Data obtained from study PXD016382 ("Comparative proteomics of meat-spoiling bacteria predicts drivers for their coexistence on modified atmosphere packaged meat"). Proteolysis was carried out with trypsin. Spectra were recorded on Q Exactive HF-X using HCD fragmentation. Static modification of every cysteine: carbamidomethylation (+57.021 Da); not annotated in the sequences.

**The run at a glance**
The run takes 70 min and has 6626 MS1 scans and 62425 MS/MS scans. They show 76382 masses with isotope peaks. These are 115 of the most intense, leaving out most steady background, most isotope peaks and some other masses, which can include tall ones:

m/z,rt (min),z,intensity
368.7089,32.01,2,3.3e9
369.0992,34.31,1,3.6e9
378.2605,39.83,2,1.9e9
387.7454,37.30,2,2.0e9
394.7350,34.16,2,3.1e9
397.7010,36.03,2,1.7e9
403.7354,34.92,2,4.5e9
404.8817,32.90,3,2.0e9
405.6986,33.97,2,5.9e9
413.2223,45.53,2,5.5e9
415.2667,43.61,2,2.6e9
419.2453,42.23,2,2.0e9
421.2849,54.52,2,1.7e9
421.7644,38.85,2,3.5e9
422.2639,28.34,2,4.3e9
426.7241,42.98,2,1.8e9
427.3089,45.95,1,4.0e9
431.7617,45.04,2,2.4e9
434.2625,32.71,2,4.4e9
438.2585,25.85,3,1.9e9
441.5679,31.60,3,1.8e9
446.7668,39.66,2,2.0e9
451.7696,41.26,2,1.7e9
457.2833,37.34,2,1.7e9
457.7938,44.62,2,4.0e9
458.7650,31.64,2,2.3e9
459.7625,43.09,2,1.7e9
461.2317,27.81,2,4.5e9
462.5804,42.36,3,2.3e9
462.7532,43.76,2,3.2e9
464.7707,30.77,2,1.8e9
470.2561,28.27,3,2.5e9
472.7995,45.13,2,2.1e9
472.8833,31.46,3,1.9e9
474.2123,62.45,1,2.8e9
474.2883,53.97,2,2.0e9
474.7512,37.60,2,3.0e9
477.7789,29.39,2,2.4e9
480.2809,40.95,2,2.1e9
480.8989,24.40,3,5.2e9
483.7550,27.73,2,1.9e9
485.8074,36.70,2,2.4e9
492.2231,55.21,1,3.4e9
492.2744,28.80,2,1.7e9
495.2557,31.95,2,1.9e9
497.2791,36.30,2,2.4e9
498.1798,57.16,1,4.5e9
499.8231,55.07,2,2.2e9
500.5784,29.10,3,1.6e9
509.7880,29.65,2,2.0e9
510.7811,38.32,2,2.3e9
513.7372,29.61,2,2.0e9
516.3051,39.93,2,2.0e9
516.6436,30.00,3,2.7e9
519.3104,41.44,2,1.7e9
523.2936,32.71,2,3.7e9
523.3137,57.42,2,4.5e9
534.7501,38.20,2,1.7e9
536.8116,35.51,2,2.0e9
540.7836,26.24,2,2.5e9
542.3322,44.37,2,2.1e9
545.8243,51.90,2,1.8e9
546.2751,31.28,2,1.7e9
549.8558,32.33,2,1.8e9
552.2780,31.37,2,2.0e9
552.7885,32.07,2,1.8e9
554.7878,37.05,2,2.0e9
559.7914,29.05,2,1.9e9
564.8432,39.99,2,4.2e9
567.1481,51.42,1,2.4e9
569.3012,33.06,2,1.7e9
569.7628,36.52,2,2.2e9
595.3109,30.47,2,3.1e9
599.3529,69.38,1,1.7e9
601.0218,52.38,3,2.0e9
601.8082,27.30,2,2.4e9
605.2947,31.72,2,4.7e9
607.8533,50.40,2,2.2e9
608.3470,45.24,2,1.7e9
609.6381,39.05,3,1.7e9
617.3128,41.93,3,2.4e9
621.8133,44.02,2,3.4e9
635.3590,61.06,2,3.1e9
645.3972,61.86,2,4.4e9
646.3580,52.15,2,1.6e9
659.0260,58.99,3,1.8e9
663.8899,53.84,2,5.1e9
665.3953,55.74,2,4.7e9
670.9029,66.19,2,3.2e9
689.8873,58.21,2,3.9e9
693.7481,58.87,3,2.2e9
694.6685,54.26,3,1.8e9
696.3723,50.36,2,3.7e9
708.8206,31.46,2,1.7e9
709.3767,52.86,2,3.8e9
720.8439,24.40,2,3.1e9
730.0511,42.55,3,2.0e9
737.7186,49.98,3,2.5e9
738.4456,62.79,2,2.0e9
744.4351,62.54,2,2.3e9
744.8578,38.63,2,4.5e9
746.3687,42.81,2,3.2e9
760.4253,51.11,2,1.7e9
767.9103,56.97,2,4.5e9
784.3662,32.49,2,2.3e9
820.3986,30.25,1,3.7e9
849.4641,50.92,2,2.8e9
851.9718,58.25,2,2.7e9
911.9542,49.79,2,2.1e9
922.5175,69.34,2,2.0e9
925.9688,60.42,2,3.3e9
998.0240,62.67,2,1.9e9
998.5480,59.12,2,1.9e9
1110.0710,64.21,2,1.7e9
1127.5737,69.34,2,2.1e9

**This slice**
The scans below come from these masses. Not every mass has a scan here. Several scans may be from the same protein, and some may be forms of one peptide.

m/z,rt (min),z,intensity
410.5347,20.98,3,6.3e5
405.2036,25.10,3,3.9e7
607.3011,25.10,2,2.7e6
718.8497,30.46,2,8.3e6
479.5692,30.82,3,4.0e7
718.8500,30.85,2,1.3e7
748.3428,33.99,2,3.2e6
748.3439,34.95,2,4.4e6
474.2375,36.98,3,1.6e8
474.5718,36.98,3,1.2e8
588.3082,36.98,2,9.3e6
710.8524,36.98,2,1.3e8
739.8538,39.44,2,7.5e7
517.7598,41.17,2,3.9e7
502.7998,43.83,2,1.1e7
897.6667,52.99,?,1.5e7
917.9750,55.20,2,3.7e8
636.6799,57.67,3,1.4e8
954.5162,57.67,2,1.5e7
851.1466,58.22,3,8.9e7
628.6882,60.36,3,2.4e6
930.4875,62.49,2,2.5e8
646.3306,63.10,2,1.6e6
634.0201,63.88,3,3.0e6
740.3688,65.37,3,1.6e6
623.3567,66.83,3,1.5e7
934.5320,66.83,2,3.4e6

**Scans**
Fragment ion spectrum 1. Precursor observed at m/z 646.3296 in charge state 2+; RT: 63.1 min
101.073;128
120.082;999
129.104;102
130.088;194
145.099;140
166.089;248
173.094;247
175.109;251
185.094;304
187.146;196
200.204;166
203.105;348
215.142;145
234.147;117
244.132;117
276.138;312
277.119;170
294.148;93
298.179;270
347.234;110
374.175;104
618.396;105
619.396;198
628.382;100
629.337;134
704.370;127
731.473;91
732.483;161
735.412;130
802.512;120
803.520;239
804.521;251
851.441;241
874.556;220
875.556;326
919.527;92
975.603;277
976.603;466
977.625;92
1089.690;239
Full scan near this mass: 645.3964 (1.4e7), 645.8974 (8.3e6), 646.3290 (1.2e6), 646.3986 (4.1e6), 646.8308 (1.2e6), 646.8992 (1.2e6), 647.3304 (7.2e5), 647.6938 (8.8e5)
Ranked matches:
- KTTPFEFFQF 0.80
Protein: Tyrosine--tRNA ligase (tyrS, A0AAW9JQI6), if the peptide is right
Peak annotations: imm(F) 120.082, y1+ 166.089, y2-NH3+ 277.119, y2+ 294.148, b6+ 704.370, b7+ 851.441

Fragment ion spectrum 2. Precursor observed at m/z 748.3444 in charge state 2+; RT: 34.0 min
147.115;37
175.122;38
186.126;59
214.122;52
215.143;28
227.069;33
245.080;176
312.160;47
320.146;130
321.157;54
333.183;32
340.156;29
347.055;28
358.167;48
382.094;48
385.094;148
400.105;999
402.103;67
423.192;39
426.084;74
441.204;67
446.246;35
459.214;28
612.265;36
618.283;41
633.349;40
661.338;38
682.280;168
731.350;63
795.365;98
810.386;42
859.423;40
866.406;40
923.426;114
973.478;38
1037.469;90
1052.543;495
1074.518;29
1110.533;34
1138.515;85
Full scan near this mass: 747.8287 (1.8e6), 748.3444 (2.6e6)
Ranked matches:
- EDITNGAISM[Oxidation]N[Deamidated]GEK 0.95
Protein: Tyrosine--tRNA ligase (tyrS, A0AAW9JQI6)
Peak annotations: y1+ 147.115, b2-H2O+ 227.069, b2+ 245.080, y3+ 333.183, b3-H2O+ 340.156, b3+ 358.167, b4-H2O+ 441.204, b4+ 459.214, b6-H2O+ 612.265, y6-CH4SO+ 618.283, y6+ 682.280, y7+ 795.365, y9-CH4SO+ 859.423, y8+ 866.406, y9+ 923.426, y10-CH4SO+ 973.478, y10+ 1037.469, y11-CH4SO+ 1074.518, y11+ 1138.515

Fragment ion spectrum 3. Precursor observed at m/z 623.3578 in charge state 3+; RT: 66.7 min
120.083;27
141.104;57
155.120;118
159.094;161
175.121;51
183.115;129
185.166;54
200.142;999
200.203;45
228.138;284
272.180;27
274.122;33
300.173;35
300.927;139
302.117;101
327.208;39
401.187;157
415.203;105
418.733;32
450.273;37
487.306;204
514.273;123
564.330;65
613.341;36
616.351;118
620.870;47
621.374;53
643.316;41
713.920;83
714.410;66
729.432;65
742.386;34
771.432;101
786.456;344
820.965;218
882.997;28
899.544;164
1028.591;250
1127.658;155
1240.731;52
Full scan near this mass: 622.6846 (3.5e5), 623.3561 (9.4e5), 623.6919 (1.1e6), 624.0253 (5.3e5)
Ranked matches:
- NIVDWLVELGIEPSKR 0.99
Protein: Tyrosine--tRNA ligase (tyrS, A0AAW9JQI6)
Peak annotations: imm(W) 159.094, y1+ 175.121, a2+ 200.142, b2+ 228.138, WL-CO internal 272.180, DW-CO internal 274.122, WL internal 300.173, DW internal 302.117, b3+ 327.208, VDW internal 401.187, DWL internal 415.203, y8++ 450.273, y4+ 487.306, IVDW internal 514.273, y10++ 564.330, y5+ 616.351, y11++ 620.870, y11++ 13C 621.374, y12++ 713.920, y6+ 729.432, y13++ 771.432, y7+ 786.456, y14++ 820.965, y8+ 899.544, y9+ 1028.591, y10+ 1127.658, y11+ 1240.731

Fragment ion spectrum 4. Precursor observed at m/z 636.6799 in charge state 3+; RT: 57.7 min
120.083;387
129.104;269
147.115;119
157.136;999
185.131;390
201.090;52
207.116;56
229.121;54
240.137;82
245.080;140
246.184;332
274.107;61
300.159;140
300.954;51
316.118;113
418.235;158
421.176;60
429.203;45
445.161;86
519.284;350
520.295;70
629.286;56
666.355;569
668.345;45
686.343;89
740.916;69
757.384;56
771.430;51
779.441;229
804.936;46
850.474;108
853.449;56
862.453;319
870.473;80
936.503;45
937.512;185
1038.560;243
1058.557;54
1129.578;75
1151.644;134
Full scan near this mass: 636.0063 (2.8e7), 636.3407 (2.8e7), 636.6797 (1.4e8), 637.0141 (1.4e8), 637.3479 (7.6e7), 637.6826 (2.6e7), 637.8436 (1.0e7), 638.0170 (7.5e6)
Ranked matches:
- ALDEAEKITSALFTGDVK 0.99
Protein: Tyrosine--tRNA ligase (tyrS, A0AAW9JQI6)
Peak annotations: imm(F) 120.083, y1-H2O+ 129.104, y1+ 147.115, a2+ 157.136, b2+ 185.131, EA internal 201.090, LD internal 229.121, DE internal 245.080, y2+ 246.184, TGD internal 274.107, b3+ 300.159, DEA internal 316.118, y4+ 418.235, FTGD internal 421.176, b4+ 429.203, DEAE internal 445.161, y5+ 519.284, b6+ 629.286, y6+ 666.355, b7+ 757.384, y7+ 779.441, y15++ 804.936, y8+ 850.474, y16-H2O++ 853.449, y16++ 862.453, b8+ 870.473, y9+ 937.512, y10+ 1038.560, b10+ 1058.557, y11+ 1151.644

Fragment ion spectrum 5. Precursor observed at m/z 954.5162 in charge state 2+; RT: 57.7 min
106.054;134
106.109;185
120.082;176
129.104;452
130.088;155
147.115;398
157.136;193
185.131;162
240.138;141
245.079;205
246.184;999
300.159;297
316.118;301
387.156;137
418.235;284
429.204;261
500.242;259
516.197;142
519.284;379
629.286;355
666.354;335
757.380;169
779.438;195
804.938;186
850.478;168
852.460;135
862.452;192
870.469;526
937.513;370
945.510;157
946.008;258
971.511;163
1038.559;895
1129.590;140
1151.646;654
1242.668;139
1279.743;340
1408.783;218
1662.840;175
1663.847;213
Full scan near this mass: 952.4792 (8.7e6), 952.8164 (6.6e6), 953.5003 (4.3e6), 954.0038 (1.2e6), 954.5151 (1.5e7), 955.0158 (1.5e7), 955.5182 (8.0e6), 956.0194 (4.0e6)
The same neutral mass as scan 4, at another charge and at about the same time. The peaks in common include scan 4's y6+, y7+, y8+, y9+, y10+, y11+, y15++ and y16++.
Ranked matches:
- ALDEAEKITSALFTGDVK 0.99
Protein: Tyrosine--tRNA ligase (tyrS, A0AAW9JQI6)
Peak annotations: imm(F) 120.082, y1-H2O+ 129.104, y1-NH3+ 130.088, y1+ 147.115, a2+ 157.136, b2+ 185.131, DE internal 245.079, y2+ 246.184, b3+ 300.159, DEA internal 316.118, y4+ 418.235, b4+ 429.204, b5+ 500.242, y5+ 519.284, b6+ 629.286, y6+ 666.354, b7+ 757.380, y7+ 779.438, y15++ 804.938, y8+ 850.478, b8-H2O+ 852.460, y16++ 862.452, b8+ 870.469, y9+ 937.513, precursor-H2O++ 945.510, precursor-NH3++ 946.008, b9+ 971.511, y10+ 1038.559, b11+ 1129.590, y11+ 1151.646, b12+ 1242.668, y12+ 1279.743, y13+ 1408.783, b16+ 1662.840, b16+ 13C 1663.847

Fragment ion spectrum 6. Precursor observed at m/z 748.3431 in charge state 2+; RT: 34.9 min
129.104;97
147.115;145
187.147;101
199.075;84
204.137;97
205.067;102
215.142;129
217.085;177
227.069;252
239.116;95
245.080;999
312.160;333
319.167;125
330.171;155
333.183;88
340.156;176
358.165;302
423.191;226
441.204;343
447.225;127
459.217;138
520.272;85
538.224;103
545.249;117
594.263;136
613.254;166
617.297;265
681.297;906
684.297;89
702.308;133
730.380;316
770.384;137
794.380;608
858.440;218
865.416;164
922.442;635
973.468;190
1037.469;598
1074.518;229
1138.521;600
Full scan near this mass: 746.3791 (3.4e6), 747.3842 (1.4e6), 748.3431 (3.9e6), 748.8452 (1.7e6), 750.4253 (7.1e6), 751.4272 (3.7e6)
Same precursor as scan 2. A modification may sit on another residue here, which would move the fragments between the two sites. Recurring here: scan 2's b2+, b3+, b4+, y1+, y3+, y10+ and y11+.
Ranked matches:
- EDITN[Deamidated]GAISM[Oxidation]NGEK 0.99
Protein: Tyrosine--tRNA ligase (tyrS, A0AAW9JQI6)
Peak annotations: y1-H2O+ 129.104, y1+ 147.115, IT-CO internal 187.147, IT internal 215.142, a2+ 217.085, b2-H2O+ 227.069, b2+ 245.080, a3+ 330.171, y3+ 333.183, b3-H2O+ 340.156, b3+ 358.165, b4-H2O+ 441.204, y4+ 447.225, b4+ 459.217, y5+ 594.263, b6-H2O+ 613.254, y12-H2O++ 617.297, y6+ 681.297, b7-H2O+ 684.297, b7+ 702.308, y7-CH4SO+ 730.380, y7+ 794.380, y9-CH4SO+ 858.440, y8+ 865.416, y9+ 922.442, y10-CH4SO+ 973.468, y10+ 1037.469, y11-CH4SO+ 1074.518, y11+ 1138.521

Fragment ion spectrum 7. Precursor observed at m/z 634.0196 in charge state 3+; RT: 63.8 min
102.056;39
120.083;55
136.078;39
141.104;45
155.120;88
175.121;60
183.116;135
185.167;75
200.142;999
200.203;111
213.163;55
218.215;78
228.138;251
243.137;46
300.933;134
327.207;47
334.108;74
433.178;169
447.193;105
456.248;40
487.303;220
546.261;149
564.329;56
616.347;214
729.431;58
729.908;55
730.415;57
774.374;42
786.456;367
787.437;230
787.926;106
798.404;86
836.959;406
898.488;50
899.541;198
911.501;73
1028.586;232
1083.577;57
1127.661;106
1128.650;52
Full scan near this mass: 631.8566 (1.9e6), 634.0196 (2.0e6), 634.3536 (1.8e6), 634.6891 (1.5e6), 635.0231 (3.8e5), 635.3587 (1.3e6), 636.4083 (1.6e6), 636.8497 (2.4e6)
Relative to scan 3, the neutral mass is about 31.99 Da heavier. The peaks in common include that scan's y4+, y5+, y6+, y7+, y8+, y9+, y10+ and y10++. Moved by the same mass, divided by the ion's charge: that scan's y12++ to 729.908, y14++ to 836.959.
Ranked matches:
- NIVDW[Dioxidation]LVELGIEPSKR 0.90
Protein: Tyrosine--tRNA ligase (tyrS, A0AAW9JQI6)
Peak annotations: imm(E) 102.056, y1+ 175.121, IV-CO internal 185.167, a2+ 200.142, IV internal 213.163, b2+ 228.138, EL internal 243.137, b3+ 327.207, DW[Dioxidation] internal 334.108, VDW[Dioxidation] internal 433.178, DW[Dioxidation]L internal 447.193, y4+ 487.303, IVDW[Dioxidation] internal 546.261, y10++ 564.329, y5+ 616.347, y6+ 729.431, y12++ 729.908, y12++ 13C 730.415, y7+ 786.456, y14++ 836.959, y8+ 899.541, y9+ 1028.586, y10+ 1127.661

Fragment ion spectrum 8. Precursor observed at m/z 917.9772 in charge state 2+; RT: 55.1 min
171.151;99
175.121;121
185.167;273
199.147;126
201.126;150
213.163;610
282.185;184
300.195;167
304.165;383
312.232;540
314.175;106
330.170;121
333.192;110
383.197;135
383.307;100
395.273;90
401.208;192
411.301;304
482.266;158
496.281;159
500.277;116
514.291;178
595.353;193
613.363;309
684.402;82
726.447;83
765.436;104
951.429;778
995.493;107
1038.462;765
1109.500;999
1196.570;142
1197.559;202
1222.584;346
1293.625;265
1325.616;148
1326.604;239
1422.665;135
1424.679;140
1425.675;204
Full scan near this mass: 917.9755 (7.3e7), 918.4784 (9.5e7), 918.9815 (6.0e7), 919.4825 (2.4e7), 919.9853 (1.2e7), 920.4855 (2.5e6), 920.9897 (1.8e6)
Ranked matches:
- VLSLEAIASPSNSFDER 0.99
Protein: Tyrosine--tRNA ligase (tyrS, A0AAW9JQI6)
Peak annotations: y1+ 175.121, a2+ 185.167, LS internal 201.126, b2+ 213.163, b3-H2O+ 282.185, b3+ 300.195, y2+ 304.165, LEA internal 314.175, SLE internal 330.170, b4-H2O+ 395.273, SLEA internal 401.208, b6-H2O+ 595.353, b6+ 613.363, b7+ 726.447, y8+ 951.429, y9+ 1038.462, y10+ 1109.500, y11+ 1222.584, y12+ 1293.625, y13+ 1422.665
Another precursor seems to contribute: VLVVVESDNDFATLSAR (2+), giving b3+ 312.232, y3+ 333.192, b4+ 411.301, y7+ 765.436, y11+ 1196.570, y12+ 1325.616, y13+ 1424.679

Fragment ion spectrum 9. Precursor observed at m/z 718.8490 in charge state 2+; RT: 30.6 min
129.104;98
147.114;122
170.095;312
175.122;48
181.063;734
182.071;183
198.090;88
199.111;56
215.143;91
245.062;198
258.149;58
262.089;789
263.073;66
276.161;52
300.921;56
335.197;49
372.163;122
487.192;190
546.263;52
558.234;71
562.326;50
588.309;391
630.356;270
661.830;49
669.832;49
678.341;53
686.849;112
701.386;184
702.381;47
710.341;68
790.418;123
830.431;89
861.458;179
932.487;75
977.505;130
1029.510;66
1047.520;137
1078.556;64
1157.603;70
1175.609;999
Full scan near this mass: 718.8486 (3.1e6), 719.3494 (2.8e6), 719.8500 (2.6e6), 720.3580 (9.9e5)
Ranked matches:
- NM[Oxidation]PTFEAPKEEK 0.99
Protein: Tyrosine--tRNA ligase (tyrS, A0AAW9JQI6)
Peak annotations: y1-H2O+ 129.104, y1+ 147.114, b2-CH4SO+ 198.090, PT internal 199.111, b2-NH3+ 245.062, y2-H2O+ 258.149, b2+ 262.089, y2+ 276.161, PTFEA internal 546.263, y10++ 588.309, y5+ 630.356, y11++ 661.830, precursor-CH4SO++ 686.849, y6+ 701.386, precursor-NH3++ 710.341, y7+ 830.431, y8+ 977.505, y9+ 1078.556, y10-H2O+ 1157.603, y10+ 1175.609

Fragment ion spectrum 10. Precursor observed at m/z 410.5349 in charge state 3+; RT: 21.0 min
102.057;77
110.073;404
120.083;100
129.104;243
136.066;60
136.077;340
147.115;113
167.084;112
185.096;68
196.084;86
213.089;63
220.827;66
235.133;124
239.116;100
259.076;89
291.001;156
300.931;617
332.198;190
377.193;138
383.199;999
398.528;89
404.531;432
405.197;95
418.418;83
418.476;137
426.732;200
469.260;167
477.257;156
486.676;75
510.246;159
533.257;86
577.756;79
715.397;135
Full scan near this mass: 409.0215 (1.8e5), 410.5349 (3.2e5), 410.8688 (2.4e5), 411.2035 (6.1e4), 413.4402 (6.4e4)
Ranked matches:
- EM[Oxidation]THFVHGQK 0.99
Protein: Tyrosine--tRNA ligase (tyrS, A0AAW9JQI6)
Peak annotations: a1+ 102.057, imm(H) 110.073, imm(F) 120.083, y1-H2O+ 129.104, y1+ 147.115, b2-CH4SO+ 213.089, y4++ 235.133, b2-H2O+ 259.076, y3+ 332.198, precursor-H2O+++ 404.531, y7++ 426.732, y4+ 469.260, y8++ 477.257, y6+ 715.397

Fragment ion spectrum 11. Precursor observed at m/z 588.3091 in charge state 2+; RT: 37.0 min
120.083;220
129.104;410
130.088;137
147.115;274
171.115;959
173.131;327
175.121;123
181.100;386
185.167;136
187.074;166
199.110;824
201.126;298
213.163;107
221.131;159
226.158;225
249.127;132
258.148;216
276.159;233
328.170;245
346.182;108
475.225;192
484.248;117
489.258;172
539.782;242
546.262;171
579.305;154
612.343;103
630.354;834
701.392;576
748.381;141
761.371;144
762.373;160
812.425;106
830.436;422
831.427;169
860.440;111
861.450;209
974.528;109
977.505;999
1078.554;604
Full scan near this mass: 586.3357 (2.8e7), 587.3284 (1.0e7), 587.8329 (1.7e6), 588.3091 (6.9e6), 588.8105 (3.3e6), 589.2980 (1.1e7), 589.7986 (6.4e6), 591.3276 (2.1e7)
Against scan 9, the neutral mass is about 261.08 Da lighter. The peaks in common include that scan's y1+, y2+, y5+, y6+, y7+, y8+ and y9+.
Ranked matches:
- PTFEAPKEEK 0.99
Protein: Tyrosine--tRNA ligase (tyrS, A0AAW9JQI6)
Peak annotations: imm(F) 120.083, y1-H2O+ 129.104, y1-NH3+ 130.088, y1+ 147.115, a2+ 171.115, b2-H2O+ 181.100, b2+ 199.110, TF-CO internal 221.131, PK internal 226.158, TF internal 249.127, y2-H2O+ 258.148, y2+ 276.159, b3-H2O+ 328.170, b3+ 346.182, b4+ 475.225, PKEE internal 484.248, y8++ 489.258, y9++ 539.782, b5+ 546.262, precursor-H2O++ 579.305, y5-H2O+ 612.343, y5+ 630.354, y6+ 701.392, y7-H2O+ 812.425, y7+ 830.436, y8+ 977.505, y9+ 1078.554

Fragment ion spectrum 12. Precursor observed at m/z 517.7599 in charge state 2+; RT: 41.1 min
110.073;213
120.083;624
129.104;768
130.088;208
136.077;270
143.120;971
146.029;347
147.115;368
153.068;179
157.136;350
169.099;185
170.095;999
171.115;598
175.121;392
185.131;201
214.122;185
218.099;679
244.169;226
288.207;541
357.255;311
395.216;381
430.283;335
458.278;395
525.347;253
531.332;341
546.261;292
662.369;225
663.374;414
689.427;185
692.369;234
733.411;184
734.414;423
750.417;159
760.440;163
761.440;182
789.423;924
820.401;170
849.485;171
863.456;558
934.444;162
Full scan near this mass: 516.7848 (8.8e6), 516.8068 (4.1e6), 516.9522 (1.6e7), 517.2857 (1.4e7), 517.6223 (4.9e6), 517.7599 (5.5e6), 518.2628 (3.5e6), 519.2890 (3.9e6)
Ranked matches:
- NMPTFEAPK 0.99
Protein: Tyrosine--tRNA ligase (tyrS, A0AAW9JQI6)
Peak annotations: imm(F) 120.083, y1-H2O+ 129.104, y1-NH3+ 130.088, y1+ 147.115, a2+ 218.099, y2+ 244.169, y7++ 395.216, PTFEA internal 546.261, y6+ 692.369, y7+ 789.423

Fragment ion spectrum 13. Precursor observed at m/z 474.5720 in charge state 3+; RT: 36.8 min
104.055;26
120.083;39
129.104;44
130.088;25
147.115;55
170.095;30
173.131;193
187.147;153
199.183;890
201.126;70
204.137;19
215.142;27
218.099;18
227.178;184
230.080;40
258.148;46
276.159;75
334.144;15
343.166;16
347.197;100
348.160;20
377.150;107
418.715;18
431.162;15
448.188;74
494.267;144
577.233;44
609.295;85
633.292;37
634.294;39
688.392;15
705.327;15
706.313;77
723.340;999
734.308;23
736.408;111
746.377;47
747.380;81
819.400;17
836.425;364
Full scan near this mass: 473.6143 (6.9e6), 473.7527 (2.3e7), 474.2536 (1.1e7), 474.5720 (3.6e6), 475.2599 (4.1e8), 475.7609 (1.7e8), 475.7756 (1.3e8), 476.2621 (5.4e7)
Ranked matches: unassigned

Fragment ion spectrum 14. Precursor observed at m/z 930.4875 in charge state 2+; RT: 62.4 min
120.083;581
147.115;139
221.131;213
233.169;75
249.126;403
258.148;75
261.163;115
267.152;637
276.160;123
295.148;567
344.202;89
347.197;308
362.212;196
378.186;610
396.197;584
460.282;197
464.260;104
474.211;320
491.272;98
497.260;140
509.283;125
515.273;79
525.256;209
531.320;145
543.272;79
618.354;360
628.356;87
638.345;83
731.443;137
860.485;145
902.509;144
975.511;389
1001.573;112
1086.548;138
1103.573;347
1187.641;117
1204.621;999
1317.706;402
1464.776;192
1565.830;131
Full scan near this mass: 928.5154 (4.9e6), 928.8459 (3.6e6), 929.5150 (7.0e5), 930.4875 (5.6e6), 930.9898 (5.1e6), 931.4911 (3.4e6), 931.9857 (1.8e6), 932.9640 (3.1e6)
Ranked matches:
- FFTFLTQDEISALAEK 0.99
Protein: Tyrosine--tRNA ligase (tyrS, A0AAW9JQI6)
Peak annotations: imm(F) 120.083, y1+ 147.115, FT-CO internal 221.131, FL-CO internal 233.169, FT internal 249.126, y2-H2O+ 258.148, FL internal 261.163, a2+ 267.152, y2+ 276.160, b2+ 295.148, TFL-H2O internal 344.202, y3+ 347.197, TFL internal 362.212, b3-H2O+ 378.186, b3+ 396.197, y4+ 460.282, FTFL internal 509.283, a4+ 515.273, b4-H2O+ 525.256, y5+ 531.320, b4+ 543.272, y6+ 618.354, b5-H2O+ 638.345, y7+ 731.443, y8+ 860.485, y9+ 975.511, y10-NH3+ 1086.548, y10+ 1103.573, y11+ 1204.621, y12+ 1317.706, y13+ 1464.776, y14+ 1565.830

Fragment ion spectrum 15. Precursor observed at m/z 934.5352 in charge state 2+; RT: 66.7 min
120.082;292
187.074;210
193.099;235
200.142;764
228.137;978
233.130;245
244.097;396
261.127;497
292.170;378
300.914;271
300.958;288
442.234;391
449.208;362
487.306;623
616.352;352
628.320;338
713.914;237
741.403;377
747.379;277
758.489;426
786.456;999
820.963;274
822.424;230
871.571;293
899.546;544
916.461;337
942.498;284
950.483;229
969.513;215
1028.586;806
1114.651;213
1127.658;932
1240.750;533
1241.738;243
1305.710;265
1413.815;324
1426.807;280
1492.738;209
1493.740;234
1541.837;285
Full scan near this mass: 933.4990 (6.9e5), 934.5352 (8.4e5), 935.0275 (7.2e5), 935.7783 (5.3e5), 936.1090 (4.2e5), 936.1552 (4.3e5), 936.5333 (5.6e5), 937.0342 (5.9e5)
The same neutral mass as scan 3, at another charge and at about the same time. Recurring here: scan 3's y5+, y7+, y8+, y9+, y10+, y11+, y12++ and y14++.
Ranked matches:
- NIVDWLVELGIEPSKR 0.99
Protein: Tyrosine--tRNA ligase (tyrS, A0AAW9JQI6)
Peak annotations: a2+ 200.142, b2+ 228.137, b4+ 442.234, y4+ 487.306, y5+ 616.352, b5+ 628.320, y12++ 713.914, b6+ 741.403, y7+ 786.456, y14++ 820.963, y8+ 899.546, b8+ 969.513, y9+ 1028.586, y10+ 1127.658, y11+ 1240.750, y12+ 1426.807, y13+ 1541.837

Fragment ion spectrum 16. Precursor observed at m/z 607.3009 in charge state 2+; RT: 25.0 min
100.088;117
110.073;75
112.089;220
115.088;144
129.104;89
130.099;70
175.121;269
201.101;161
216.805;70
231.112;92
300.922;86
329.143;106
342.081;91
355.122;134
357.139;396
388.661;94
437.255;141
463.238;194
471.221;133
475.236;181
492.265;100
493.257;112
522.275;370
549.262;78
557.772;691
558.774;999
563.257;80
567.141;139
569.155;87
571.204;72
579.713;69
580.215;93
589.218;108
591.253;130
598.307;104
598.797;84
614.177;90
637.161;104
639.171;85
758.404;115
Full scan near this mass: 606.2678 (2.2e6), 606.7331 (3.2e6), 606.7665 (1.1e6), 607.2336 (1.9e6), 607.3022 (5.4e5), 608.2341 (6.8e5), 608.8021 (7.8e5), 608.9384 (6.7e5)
Ranked matches:
- EMTHFVHGQK 0.60
Protein: Tyrosine--tRNA ligase (tyrS, A0AAW9JQI6), if the peptide is right
Peak annotations: imm(H) 110.073, y1-H2O+ 129.104

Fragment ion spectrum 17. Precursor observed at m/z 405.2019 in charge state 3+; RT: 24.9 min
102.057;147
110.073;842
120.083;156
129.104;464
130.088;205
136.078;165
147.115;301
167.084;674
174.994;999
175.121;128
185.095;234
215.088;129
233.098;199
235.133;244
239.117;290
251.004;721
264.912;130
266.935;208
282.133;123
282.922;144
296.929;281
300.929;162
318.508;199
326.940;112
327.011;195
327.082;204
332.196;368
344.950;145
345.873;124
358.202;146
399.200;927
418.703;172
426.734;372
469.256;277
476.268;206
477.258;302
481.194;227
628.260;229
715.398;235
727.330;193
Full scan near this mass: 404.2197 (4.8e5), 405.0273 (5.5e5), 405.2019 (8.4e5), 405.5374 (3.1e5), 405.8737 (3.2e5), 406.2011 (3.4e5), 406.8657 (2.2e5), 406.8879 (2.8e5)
Compared with scan 10, this peptide measures about 16.00 Da lighter. Shared peaks include scan 10's y1+, y3+, y4+, y4++, y6+, y7++ and y8++.
Ranked matches:
- EMTHFVHGQK 0.99
Protein: Tyrosine--tRNA ligase (tyrS, A0AAW9JQI6)
Peak annotations: a1+ 102.057, imm(H) 110.073, imm(F) 120.083, y1-H2O+ 129.104, y1-NH3+ 130.088, y1+ 147.115, a2+ 233.098, y4++ 235.133, TH internal 239.117, y8+++ 318.508, y3+ 332.196, y6++ 358.202, precursor-H2O+++ 399.200, y7++ 426.734, y4+ 469.256, y8++ 477.258, b4-H2O+ 481.194, b5-H2O+ 628.260, y6+ 715.398, b6-H2O+ 727.330

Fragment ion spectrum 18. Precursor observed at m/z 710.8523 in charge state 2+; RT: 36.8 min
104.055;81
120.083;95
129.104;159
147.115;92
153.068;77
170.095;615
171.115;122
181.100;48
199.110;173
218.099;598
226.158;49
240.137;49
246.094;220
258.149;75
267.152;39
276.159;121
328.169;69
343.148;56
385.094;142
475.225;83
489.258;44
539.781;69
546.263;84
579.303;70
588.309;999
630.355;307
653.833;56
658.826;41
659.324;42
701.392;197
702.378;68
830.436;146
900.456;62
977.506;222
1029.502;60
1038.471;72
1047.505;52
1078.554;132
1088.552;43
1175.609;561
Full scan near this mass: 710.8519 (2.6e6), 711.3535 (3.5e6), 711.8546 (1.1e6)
Against scan 9, this peptide measures about 15.99 Da lighter. Shared peaks include scan 9's y2+, y5+, y6+, y7+, y8+, y9+, y10+ and y10++. Shifted by that mass, divided by the ion's charge: that scan's b2+ to 246.094, y11++ to 653.833.
Ranked matches:
- NMPTFEAPKEEK 0.99
Protein: Tyrosine--tRNA ligase (tyrS, A0AAW9JQI6)
Peak annotations: imm(M) 104.055, imm(F) 120.083, y1-H2O+ 129.104, y1+ 147.115, PT-CO internal 171.115, PT-H2O internal 181.100, PT internal 199.110, a2+ 218.099, PK internal 226.158, b2+ 246.094, y2-H2O+ 258.149, y2+ 276.159, b3+ 343.148, PTFE internal 475.225, y8++ 489.258, y9++ 539.781, PTFEA internal 546.263, y10-H2O++ 579.303, y10++ 588.309, y5+ 630.355, y11++ 653.833, y6+ 701.392, y7+ 830.436, y8+ 977.506, y9+ 1078.554, y10+ 1175.609

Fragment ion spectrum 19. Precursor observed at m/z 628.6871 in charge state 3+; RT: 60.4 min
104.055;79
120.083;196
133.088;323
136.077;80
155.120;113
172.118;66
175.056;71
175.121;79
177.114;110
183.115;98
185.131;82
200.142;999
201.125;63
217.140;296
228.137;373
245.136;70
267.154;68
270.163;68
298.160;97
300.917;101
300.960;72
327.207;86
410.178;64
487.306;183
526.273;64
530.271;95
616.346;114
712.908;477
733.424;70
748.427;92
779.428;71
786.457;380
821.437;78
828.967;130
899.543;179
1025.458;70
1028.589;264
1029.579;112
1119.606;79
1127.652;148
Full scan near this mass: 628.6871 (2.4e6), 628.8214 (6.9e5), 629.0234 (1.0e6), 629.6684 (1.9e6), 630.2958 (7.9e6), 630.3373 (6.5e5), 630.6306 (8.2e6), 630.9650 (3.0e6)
Relative to scan 15, the neutral mass is about 15.98 Da heavier. Recurring here: scan 15's b2+, y4+, y5+, y7+, y8+, y9+ and y10+. Shifted by that mass, divided by the ion's charge: that scan's y14++ to 828.967.
Ranked matches:
- NIVDW[Oxidation]LVELGIEPSKR 0.70
Protein: Tyrosine--tRNA ligase (tyrS, A0AAW9JQI6), if the peptide is right
Peak annotations: y1+ 175.121, a2+ 200.142, b2+ 228.137, b3+ 327.207, y4+ 487.306, IVDW[Oxidation] internal 530.271, y5+ 616.346, y12-H2O++ 712.908, y13++ 779.428, y7+ 786.457, y14++ 828.967, y8+ 899.543, y9+ 1028.589, y10+ 1127.652

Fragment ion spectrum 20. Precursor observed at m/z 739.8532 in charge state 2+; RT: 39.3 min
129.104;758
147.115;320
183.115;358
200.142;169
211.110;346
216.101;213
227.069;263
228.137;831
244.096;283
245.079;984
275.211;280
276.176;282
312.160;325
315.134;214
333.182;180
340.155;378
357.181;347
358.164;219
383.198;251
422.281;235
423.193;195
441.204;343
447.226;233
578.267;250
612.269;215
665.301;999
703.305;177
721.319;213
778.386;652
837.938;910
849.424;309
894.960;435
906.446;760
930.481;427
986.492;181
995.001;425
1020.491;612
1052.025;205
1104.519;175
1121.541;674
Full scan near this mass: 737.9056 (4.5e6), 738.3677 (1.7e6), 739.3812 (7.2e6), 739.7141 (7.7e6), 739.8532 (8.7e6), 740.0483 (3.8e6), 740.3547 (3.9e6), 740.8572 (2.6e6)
Relative to scan 6, this peptide measures about 16.98 Da lighter. The peaks in common include that scan's b2+, b3+, y1+, y3+ and y4+. Shifted by that mass: that scan's y10+ to 1020.491, y11+ to 1121.541.
Ranked matches:
- EDITNGAISMNGEK 0.99
Protein: Tyrosine--tRNA ligase (tyrS, A0AAW9JQI6)
Peak annotations: y1-H2O+ 129.104, y1+ 147.115, TN internal 216.101, b2-H2O+ 227.069, b2+ 245.079, y3+ 333.182, b3-H2O+ 340.155, b3+ 358.164, b4-H2O+ 441.204, y4+ 447.226, y5+ 578.267, b6-H2O+ 612.269, y6+ 665.301, y7+ 778.386, y8+ 849.424, y9+ 906.446, y10+ 1020.491, y11-NH3+ 1104.519, y11+ 1121.541

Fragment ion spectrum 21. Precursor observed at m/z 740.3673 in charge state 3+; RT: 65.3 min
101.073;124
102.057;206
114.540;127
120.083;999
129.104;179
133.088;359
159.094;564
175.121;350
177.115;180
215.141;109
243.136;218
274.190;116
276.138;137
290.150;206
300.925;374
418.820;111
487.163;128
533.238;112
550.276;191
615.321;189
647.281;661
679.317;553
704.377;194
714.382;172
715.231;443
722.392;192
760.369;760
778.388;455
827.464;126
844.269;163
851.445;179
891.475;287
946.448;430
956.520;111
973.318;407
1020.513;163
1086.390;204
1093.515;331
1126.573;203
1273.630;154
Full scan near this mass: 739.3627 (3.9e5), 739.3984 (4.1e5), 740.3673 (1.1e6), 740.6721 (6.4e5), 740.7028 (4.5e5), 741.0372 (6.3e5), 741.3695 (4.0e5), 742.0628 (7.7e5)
Ranked matches:
- KTTPFEFFQFWLNQDDR 0.99
Protein: Tyrosine--tRNA ligase (tyrS, A0AAW9JQI6)
Peak annotations: imm(Q) 101.073, imm(E) 102.057, imm(F) 120.083, imm(W) 159.094, y1+ 175.121, FQ internal 276.138, y2+ 290.150, y4+ 533.238, y5+ 647.281, b6+ 704.377, y6+ 760.369, b12-NH3++ 778.388, b7+ 851.445, y7+ 946.448, y8+ 1093.515, b9+ 1126.573, b10+ 1273.630

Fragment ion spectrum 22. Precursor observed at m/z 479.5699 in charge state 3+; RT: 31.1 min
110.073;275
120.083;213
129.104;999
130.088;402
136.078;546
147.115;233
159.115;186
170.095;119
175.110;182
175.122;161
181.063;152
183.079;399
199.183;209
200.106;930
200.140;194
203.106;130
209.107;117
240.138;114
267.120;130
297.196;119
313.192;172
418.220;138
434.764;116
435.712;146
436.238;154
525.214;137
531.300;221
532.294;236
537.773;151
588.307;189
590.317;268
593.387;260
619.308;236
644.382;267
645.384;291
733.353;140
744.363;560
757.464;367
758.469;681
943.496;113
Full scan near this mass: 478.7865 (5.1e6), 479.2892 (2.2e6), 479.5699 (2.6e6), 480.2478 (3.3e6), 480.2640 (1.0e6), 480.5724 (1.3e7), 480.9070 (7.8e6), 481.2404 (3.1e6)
Ranked matches:
- NM[Oxidation]PTFEAPKEEK 0.90
Protein: Tyrosine--tRNA ligase (tyrS, A0AAW9JQI6)
Peak annotations: imm(F) 120.083, y1-NH3+ 130.088, y1+ 147.115, y3++ 203.106, y10++ 588.307

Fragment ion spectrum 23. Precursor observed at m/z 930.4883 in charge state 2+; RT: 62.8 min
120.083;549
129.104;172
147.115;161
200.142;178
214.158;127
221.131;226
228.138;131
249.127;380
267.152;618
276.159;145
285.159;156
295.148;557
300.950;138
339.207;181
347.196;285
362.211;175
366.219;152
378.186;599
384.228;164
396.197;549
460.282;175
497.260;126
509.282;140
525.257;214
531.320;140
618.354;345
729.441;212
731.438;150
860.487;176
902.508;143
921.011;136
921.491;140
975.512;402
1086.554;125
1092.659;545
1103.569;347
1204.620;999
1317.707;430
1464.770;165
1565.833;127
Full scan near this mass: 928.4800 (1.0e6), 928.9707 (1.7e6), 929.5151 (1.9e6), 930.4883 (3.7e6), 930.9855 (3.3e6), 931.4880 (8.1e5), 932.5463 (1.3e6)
Same precursor as scan 14 and at about the same time. The peaks in common include scan 14's y7+, y8+, y9+, y10+, y11+, y12+, y13+ and y14+.
Ranked matches:
- FFTFLTQDEISALAEK 0.99
Protein: Tyrosine--tRNA ligase (tyrS, A0AAW9JQI6)
Peak annotations: imm(F) 120.083, y1-H2O+ 129.104, y1+ 147.115, FT-CO internal 221.131, FT internal 249.127, a2+ 267.152, y2+ 276.159, b2+ 295.148, y3+ 347.196, TFL internal 362.211, b3-H2O+ 378.186, b3+ 396.197, y4+ 460.282, FTFL internal 509.282, b4-H2O+ 525.257, y5+ 531.320, y6+ 618.354, y7+ 731.438, y8+ 860.487, precursor-H2O++ 921.491, y9+ 975.512, y10-NH3+ 1086.554, y10+ 1103.569, y11+ 1204.620, y12+ 1317.707, y13+ 1464.770, y14+ 1565.833

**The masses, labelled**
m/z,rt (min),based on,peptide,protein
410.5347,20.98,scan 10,EM[Oxidation]THFVHGQK,tyrS
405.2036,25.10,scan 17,EMTHFVHGQK,tyrS
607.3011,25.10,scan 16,EMTHFVHGQK (uncertain),"tyrS, if the peptide is right"
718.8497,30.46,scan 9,NM[Oxidation]PTFEAPKEEK,tyrS
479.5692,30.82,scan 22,NM[Oxidation]PTFEAPKEEK,tyrS
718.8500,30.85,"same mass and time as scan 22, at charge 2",NM[Oxidation]PTFEAPKEEK,tyrS
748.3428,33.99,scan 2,EDITNGAISM[Oxidation]N[Deamidated]GEK,tyrS
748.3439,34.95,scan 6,EDITN[Deamidated]GAISM[Oxidation]NGEK,tyrS
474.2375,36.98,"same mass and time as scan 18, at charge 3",NMPTFEAPKEEK,tyrS
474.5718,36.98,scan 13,unknown,-
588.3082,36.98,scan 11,PTFEAPKEEK,tyrS
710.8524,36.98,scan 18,NMPTFEAPKEEK,tyrS
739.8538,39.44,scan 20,EDITNGAISMNGEK,tyrS
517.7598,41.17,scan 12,NMPTFEAPK,tyrS
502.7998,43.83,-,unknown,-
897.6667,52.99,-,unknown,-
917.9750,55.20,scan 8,VLSLEAIASPSNSFDER,tyrS
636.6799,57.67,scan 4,ALDEAEKITSALFTGDVK,tyrS
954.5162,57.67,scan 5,ALDEAEKITSALFTGDVK,tyrS
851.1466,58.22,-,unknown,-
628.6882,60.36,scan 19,NIVDW[Oxidation]LVELGIEPSKR (uncertain),"tyrS, if the peptide is right"
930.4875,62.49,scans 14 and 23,FFTFLTQDEISALAEK,tyrS
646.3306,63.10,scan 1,KTTPFEFFQF (uncertain),"tyrS, if the peptide is right"
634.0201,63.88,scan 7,NIVDW[Dioxidation]LVELGIEPSKR,tyrS
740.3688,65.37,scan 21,KTTPFEFFQFWLNQDDR,tyrS
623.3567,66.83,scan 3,NIVDWLVELGIEPSKR,tyrS
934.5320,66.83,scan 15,NIVDWLVELGIEPSKR,tyrS

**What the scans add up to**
- Scans 2, 3, 4, 5, 6, 7, 8, 9, 10, 11, 12, 14, 15, 17, 18, 20, 21, 22 and 23: 10 peptides of Tyrosine--tRNA ligase (tyrS, A0AAW9JQI6). These scans cover residues 245-261, 269-284, 301-328, 341-368 and 372-402 of its 419 residues. Scans 1, 16 and 19 may belong here too.